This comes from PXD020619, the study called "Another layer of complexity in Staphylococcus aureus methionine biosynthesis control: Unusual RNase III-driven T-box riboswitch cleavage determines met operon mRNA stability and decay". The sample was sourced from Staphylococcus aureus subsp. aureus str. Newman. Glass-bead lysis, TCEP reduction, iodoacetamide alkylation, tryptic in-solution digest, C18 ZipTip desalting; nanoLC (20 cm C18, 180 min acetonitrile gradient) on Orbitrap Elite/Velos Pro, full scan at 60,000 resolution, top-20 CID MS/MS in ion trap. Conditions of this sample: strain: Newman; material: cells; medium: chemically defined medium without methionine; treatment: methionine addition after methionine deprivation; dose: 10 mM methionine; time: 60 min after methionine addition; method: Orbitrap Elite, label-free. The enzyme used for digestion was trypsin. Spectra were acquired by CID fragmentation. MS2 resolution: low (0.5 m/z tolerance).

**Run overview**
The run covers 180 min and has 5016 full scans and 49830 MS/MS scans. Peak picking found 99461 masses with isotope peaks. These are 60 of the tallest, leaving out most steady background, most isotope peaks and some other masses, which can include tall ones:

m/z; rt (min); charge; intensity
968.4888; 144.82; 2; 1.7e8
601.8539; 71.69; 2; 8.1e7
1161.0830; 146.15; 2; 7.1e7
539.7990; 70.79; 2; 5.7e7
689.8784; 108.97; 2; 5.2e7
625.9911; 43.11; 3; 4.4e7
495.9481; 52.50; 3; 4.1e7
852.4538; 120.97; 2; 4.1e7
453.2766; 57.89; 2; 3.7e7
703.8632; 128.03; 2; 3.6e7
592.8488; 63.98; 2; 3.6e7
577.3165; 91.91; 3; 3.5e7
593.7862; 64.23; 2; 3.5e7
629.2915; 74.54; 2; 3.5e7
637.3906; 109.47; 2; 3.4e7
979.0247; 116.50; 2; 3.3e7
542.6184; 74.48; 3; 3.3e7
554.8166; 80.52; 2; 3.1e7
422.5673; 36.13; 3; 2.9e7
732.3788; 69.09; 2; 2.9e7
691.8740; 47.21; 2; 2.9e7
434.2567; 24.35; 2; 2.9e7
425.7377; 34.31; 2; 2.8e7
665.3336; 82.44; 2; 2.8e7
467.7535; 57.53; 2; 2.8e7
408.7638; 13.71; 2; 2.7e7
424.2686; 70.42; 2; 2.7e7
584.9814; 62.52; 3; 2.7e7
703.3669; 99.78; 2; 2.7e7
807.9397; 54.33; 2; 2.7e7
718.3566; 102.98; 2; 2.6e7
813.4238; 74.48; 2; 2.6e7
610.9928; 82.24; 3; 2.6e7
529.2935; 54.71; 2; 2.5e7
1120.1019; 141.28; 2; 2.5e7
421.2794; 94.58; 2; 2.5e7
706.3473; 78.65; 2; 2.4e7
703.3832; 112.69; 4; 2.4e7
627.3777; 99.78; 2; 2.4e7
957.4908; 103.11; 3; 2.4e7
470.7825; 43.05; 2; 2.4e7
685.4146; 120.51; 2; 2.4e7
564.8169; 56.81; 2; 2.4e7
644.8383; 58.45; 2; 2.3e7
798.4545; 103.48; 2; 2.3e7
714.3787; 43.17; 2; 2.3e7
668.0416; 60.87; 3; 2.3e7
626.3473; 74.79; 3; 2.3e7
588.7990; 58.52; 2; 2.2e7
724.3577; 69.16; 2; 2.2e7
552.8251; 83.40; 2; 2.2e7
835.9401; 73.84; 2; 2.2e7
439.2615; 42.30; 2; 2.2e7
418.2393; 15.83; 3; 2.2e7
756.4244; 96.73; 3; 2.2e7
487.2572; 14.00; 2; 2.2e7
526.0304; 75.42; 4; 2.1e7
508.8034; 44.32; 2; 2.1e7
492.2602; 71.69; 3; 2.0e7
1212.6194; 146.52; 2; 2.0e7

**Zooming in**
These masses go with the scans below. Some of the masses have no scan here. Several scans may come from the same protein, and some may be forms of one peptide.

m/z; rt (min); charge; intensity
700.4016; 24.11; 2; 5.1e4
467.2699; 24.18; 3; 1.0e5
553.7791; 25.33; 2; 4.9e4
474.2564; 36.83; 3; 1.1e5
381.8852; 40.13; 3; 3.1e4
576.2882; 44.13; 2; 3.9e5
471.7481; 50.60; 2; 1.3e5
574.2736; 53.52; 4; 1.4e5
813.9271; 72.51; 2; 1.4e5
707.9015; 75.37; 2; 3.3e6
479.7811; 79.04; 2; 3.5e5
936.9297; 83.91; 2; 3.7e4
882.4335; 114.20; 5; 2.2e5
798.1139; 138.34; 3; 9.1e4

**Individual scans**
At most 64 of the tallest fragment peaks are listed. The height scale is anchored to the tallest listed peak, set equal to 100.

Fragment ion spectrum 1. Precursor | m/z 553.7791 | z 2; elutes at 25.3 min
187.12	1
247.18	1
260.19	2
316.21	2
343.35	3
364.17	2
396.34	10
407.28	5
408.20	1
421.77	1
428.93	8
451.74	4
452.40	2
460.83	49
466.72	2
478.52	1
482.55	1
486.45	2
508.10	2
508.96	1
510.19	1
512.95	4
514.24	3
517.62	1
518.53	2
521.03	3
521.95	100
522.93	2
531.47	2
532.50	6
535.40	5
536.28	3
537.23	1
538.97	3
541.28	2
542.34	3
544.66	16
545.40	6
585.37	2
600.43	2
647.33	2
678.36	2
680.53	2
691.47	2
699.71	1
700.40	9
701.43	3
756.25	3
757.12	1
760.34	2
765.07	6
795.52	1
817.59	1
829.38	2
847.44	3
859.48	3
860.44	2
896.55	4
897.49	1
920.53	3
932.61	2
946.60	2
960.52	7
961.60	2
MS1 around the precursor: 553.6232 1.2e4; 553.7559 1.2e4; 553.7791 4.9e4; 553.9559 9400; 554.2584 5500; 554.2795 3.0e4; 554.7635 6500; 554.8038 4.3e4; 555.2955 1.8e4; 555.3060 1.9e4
Candidate: ADEIRDM(ox)LK [firm]
What each peak is:
ion	m/z
y7^2	460.83
p-H2O^2	544.66
y6^2	396.34
b6	700.40
b8	960.52
y3	407.28
y7	920.53
b7	847.44
b6 iso1	701.43
y5	678.36
b8 iso1	961.60
b5	585.37
y3 iso1	408.20

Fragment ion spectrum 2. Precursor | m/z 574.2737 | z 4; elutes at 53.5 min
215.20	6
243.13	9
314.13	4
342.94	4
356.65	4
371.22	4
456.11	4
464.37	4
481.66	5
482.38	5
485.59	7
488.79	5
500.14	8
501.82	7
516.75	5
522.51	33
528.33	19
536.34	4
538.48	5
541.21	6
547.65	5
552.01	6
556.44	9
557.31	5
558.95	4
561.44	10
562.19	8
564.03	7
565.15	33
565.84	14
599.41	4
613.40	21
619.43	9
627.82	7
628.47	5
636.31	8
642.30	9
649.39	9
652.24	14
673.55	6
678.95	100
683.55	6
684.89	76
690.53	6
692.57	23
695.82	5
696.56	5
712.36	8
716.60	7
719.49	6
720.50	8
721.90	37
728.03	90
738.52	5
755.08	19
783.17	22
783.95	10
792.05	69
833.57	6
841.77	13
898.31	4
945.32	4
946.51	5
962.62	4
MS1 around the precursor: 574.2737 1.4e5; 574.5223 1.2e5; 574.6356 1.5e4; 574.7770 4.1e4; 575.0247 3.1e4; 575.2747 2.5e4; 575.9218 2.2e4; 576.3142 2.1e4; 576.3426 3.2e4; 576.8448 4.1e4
Candidate: IEQELVQAEQAQHDHDFEK [firm]
What each peak is:
ion	m/z
y12^2	728.03
y13^2	792.05
y11^2	692.57
b5	613.40
y8^2 or y13^3	528.33
y14^2	841.77
y14^3	561.44
b2	243.13
y16^3	642.30
b4	500.14
b6	712.36
y10^2	627.82
a2	215.20
y16^2	962.62
b3	371.22

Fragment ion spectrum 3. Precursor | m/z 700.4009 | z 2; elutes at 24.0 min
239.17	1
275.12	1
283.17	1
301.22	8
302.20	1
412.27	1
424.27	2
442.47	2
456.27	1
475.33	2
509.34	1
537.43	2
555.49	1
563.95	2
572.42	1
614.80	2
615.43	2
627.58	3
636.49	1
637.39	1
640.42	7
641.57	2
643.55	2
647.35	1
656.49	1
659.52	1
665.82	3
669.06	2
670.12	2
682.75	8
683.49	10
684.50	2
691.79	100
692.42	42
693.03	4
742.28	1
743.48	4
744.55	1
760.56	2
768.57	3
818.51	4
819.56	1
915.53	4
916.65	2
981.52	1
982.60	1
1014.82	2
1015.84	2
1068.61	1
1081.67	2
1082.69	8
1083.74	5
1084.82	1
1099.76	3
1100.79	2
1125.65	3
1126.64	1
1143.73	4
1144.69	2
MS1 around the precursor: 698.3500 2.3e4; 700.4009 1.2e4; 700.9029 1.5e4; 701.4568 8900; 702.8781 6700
Candidate: QKEVFKPIEPGK [firm]
What each peak is:
ion	m/z
p-H2O^2	691.79
y3	301.22
b9-NH3	1082.69
y6	640.42
b9-NH3 iso1	1083.74
y8	915.53
y10	1143.73
b6-NH3	743.48
b9	1099.76
y10-H2O	1125.65
y7	768.57
y6 iso1	641.57
y8 iso1	916.65
b6	760.56
b9 iso1	1100.79
y10 iso1	1144.69
b6-NH3 iso1	744.55

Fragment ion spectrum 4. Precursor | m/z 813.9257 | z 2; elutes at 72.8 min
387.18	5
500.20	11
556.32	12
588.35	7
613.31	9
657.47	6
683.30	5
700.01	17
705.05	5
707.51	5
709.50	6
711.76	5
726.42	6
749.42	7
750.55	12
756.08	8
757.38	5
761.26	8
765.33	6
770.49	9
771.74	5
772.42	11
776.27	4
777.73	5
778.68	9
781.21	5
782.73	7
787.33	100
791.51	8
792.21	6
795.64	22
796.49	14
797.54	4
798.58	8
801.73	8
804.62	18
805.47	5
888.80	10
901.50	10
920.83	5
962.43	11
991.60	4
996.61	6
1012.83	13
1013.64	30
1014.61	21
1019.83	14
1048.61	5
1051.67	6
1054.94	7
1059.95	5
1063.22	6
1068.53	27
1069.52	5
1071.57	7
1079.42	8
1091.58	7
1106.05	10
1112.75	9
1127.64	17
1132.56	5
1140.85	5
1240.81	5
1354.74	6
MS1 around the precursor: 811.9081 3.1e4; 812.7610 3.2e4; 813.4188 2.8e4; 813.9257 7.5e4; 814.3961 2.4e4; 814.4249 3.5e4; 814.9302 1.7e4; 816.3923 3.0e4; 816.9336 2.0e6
Candidate: (cam)-SQNIILEDTPQGVR [fair]
What each peak is:
ion	m/z
y10	1127.64
y5	556.32
b4	500.20
y7	772.42
y8	901.50
b5	613.31
b9	1071.57
b6-NH3	709.50
y6	657.47
y12	1354.74
b6	726.42
y9-H2O	996.61
y11	1240.81
b3	387.18

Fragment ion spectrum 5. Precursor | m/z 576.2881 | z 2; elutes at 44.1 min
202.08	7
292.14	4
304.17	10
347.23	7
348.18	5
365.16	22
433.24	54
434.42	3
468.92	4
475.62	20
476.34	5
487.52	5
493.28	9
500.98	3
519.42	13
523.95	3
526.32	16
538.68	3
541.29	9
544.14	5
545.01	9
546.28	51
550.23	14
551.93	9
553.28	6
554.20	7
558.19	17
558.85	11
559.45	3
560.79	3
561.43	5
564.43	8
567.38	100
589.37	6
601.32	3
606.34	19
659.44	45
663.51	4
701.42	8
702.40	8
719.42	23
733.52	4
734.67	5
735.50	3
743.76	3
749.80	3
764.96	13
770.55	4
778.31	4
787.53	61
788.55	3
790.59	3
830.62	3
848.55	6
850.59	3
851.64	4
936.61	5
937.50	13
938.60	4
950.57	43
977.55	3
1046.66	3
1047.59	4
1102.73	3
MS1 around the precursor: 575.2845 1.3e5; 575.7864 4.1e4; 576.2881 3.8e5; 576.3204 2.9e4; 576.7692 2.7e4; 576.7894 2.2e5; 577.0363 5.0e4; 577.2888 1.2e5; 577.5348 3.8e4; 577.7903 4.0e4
Candidate: NSYQLIEER [firm]
What each peak is:
ion	m/z
p-H2O^2	567.38
y6	787.53
y3	433.24
y4	546.28
y5	659.44
y7	950.57
b6	719.42
b3	365.16
b5	606.34
y8^2	519.42
y2	304.17
b4	493.28
b6-H2O	701.42
b2	202.08
b3-H2O	347.23
b7	848.55
b5-NH3	589.37
y6-NH3	770.55
y6 iso1	788.55
b8	977.55
y3 iso1	434.42

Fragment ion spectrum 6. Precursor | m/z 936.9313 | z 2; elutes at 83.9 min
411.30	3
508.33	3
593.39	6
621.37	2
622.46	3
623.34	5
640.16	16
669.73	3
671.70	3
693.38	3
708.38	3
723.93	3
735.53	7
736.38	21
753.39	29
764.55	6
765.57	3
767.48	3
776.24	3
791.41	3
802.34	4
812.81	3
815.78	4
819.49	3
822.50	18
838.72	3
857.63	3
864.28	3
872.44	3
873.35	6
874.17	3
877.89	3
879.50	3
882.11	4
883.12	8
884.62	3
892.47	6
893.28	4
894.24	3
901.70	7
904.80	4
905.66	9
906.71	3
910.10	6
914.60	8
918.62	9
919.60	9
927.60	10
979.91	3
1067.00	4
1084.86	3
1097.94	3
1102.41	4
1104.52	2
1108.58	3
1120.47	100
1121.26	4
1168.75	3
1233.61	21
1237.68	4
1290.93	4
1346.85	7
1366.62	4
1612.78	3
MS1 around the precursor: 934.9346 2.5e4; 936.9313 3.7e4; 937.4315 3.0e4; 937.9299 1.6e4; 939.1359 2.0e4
Candidate: DNPAELLPEEEEVM(ox)NK [firm]
What each peak is:
ion	m/z
y9	1120.47
b7	753.39
y10	1233.61
b7-NH3	736.38
y14^2	822.50
b6	640.16
p-H2O^2	927.60
b6-NH3	623.34
y9-H2O	1102.41
b12	1366.62
b11	1237.68
b14	1612.78
b10	1108.58
y15^2	879.50

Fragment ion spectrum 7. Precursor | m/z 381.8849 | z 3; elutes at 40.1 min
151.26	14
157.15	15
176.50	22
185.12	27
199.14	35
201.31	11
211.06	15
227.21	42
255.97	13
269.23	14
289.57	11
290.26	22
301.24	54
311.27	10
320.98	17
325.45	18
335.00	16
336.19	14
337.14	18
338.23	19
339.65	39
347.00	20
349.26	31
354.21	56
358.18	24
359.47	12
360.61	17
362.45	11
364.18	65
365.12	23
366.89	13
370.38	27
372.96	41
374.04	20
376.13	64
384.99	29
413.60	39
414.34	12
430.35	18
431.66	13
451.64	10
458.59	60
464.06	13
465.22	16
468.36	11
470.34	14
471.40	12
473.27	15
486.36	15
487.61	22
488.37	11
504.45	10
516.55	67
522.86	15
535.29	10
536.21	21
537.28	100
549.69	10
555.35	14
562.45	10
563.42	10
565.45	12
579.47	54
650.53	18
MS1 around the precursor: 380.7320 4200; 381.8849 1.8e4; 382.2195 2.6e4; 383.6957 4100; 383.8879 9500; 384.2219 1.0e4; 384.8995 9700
Candidate: EVFKPIEPGK [tentative]
What each peak is:
ion	m/z
y8^2	458.59
y3 or b5^2	301.24
y7^2	384.99
b3-H2O or b6^2	358.18
y4	430.35
y6^2	320.98

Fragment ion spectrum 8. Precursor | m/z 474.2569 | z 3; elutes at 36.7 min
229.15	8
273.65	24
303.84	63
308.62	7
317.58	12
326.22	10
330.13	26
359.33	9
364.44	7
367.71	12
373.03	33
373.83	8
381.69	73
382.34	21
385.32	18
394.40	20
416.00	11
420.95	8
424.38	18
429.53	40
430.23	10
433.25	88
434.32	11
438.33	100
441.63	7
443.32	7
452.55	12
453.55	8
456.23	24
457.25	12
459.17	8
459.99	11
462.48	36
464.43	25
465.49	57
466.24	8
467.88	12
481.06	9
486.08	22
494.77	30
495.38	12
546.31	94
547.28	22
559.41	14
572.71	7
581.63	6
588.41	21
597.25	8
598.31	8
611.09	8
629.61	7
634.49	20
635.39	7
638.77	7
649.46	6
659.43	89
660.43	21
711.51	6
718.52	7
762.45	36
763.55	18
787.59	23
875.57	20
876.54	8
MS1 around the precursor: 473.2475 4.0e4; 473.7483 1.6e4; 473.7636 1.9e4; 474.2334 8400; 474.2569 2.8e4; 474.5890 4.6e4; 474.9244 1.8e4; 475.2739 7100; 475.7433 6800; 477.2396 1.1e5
Against scan 5, the neutral mass is about 269.19 Da heavier. Recurring here: scan 5's y3, y4, y5 and y6. Moved by the same mass: scan 5's b3 to 634.49 (b5 here), b4 to 762.45 (b6 here), b5 to 875.57 (b7 here).
Candidate: IRNSYQLIEER [firm]
What each peak is:
ion	m/z
b7^2	438.33
y4	546.31
y5	659.43
y3	433.25
b6^2	381.69
b7-H2O^2	429.53
b6	762.45
b8^2	494.77
y4^2	273.65
y6	787.59
y4 iso1	547.28
y5 iso1	660.43
b5	634.49
b7	875.57
y6^2	394.40
b6 iso1	763.55
b9^2	559.41
y3 iso1	434.32
b7 iso1	876.54
a4	443.32
b5 iso1	635.39

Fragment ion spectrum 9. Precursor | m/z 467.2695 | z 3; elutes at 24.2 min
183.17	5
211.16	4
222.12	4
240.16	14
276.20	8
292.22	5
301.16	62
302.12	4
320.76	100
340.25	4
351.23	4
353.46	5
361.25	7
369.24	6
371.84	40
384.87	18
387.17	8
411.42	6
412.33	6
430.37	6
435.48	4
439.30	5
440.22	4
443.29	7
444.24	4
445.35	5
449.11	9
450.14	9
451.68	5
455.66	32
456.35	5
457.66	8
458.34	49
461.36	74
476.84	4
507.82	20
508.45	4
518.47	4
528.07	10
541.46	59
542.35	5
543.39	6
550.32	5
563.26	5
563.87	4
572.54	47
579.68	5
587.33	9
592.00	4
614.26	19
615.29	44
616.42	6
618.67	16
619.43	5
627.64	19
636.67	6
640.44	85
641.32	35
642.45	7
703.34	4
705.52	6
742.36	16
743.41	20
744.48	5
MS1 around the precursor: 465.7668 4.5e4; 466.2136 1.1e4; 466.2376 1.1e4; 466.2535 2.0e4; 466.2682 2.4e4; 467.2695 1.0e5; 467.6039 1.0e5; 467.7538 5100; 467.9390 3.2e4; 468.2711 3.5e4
Candidate: QKEVFKPIEPGK [firm]
What each peak is:
ion	m/z
y6^2	320.76
y6	640.44
p-H2O^3	461.36
y3	301.16
b9-H2O^2	541.46
y8^2	458.34
y10^2	572.54
b5-NH3	615.29
b6-H2O^2	371.84
y6 iso1	641.32
y9^2	507.82
b6-NH3	743.41
b11^2 or y11-H2O^2	627.64
b5-H2O	614.26
y7^2	384.87
b6-H2O	742.36
b2-NH3	240.16
y4	430.37
b5-NH3 iso1	616.42
y5	543.39
b6-NH3 iso1	744.48

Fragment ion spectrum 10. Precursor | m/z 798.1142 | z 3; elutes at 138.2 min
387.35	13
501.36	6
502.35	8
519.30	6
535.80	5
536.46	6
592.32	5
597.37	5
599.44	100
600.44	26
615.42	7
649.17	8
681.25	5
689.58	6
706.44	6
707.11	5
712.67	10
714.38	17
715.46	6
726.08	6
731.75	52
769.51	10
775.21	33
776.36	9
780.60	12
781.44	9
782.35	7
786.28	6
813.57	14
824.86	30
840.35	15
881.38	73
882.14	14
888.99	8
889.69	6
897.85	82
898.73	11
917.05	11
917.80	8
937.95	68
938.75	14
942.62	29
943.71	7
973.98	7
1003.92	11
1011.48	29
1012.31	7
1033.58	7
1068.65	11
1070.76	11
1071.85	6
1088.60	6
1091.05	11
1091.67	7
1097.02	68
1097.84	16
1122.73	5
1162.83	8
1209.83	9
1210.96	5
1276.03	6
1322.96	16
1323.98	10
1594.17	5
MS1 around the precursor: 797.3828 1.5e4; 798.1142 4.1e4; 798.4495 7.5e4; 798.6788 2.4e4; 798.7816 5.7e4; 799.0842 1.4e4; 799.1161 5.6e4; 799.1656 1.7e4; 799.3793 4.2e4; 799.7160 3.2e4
Candidate: SLGNFILVHDIIKEVDPDVLR [firm]
What each peak is:
ion	m/z
y5	599.44
b16^2	897.85
y15^2	881.38
y19^2	1097.02
y16^2	937.95
y19^3	731.75
y13^2	775.21
y14^2	824.86
y17^2	1011.48
y8	942.62
y5 iso1	600.44
y6	714.38
b12	1322.96
b15^2	840.35
y7	813.57
y3	387.35
b18^2	1003.92
y9	1070.76
y20^3	769.51
b12 iso1	1323.98
y18^3	712.67
b11	1209.83
y11^2	649.17
y8 iso1	943.71
b6-NH3	615.42
y12^2	706.44
y9 iso1	1071.85
y6 iso1	715.46
b5-H2O	501.36
b5	519.30
b13^2	726.08
y10^2	592.32
b11 iso1	1210.96

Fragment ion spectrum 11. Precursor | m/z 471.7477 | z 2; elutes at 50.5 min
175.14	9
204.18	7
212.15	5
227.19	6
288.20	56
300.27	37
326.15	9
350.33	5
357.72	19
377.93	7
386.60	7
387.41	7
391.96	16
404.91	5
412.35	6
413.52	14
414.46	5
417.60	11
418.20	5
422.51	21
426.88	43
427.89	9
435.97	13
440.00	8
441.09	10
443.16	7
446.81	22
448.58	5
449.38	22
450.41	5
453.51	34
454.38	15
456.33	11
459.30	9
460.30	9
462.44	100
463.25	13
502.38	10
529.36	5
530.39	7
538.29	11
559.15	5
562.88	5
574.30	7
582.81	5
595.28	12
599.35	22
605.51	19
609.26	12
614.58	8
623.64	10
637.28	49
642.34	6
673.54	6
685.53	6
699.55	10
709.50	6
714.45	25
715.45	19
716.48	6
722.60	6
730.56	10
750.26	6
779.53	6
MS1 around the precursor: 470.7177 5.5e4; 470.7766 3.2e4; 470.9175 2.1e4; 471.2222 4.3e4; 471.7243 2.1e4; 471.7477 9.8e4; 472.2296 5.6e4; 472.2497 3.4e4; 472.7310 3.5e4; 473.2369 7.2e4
Relative to scan 10, this peptide measures about 1449.84 Da lighter. Shared peaks include that scan's y3, y5 and y6.
Candidate: EVDPDVLR [good]
What each peak is:
ion	m/z
p-H2O^2	462.44
y2	288.20
b6-H2O	637.28
y5^2	300.27
y6	714.45
y5	599.35
y6^2	357.72
b5-H2O	538.29
y4	502.38
b4	441.09
y1	175.14
b3-H2O	326.15
y3	387.41
b7-H2O	750.26

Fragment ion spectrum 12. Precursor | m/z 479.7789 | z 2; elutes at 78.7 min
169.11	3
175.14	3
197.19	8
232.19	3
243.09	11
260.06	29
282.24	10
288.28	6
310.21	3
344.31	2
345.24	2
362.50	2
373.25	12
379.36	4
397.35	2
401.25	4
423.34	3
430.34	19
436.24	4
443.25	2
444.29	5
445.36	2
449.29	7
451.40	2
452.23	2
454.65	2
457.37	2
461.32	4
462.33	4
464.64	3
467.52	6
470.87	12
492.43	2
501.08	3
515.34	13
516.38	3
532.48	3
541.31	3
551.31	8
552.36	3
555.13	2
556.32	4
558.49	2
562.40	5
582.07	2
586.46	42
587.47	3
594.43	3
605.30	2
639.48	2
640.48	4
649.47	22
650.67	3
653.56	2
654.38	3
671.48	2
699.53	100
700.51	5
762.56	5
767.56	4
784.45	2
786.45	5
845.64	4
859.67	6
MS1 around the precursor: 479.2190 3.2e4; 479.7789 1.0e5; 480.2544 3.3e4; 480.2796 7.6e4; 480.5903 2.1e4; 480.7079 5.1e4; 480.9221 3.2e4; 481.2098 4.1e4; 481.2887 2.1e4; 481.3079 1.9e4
Candidate: VC(cam)LANLLR [firm]
What each peak is:
ion	m/z
y6	699.53
y5	586.46
b2	260.06
y7^2	430.34
y4	515.34
b3	373.25
p-H2O^2	470.87
b2-NH3	243.09
y2	288.28
y6 iso1	700.51
b4	444.29
y3	401.25
b7-NH3	767.56
y1	175.14
b6-NH3	654.38
y5 iso1	587.47
b5-NH3	541.31
y4 iso1	516.38
a2	232.19
b7	784.45
a3	345.24
b4 iso1	445.36
b6	671.48

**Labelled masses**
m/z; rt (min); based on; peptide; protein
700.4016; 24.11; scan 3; QKEVFKPIEPGK; cysS
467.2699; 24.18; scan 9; QKEVFKPIEPGK; cysS
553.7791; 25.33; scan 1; ADEIRDM(ox)LK; cysS
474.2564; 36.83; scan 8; IRNSYQLIEER; cysS
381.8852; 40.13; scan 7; EVFKPIEPGK (only a guess); cysS, if the peptide is right
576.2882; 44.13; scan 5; NSYQLIEER; cysS
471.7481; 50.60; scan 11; EVDPDVLR; cysS
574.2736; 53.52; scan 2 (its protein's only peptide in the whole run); IEQELVQAEQAQHDHDFEK; Uncharacterized protein (A0A0H3KB68) (rests on one peptide)
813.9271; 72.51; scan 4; (cam)-SQNIILEDTPQGVR (uncertain); cysS, if the peptide is right
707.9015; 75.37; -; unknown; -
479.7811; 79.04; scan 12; VC(cam)LANLLR; fbp
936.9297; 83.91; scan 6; DNPAELLPEEEEVM(ox)NK; fbp
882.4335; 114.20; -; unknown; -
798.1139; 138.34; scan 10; SLGNFILVHDIIKEVDPDVLR; cysS

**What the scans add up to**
- Scans 1, 3, 5, 8, 9, 10 and 11: 6 peptides of Cysteine--tRNA ligase (cysS, A6QEI2). These scans cover residues 11-22, 269-289, 318-328 and 440-448 of its 466 residues. Scans 4 and 7 may belong here too.
- Scans 6 and 12: 2 peptides of Fructose-1,6-bisphosphatase class 3 (fbp, A6QK04). These scans cover residues 247-254 and 374-389 of its 654 residues.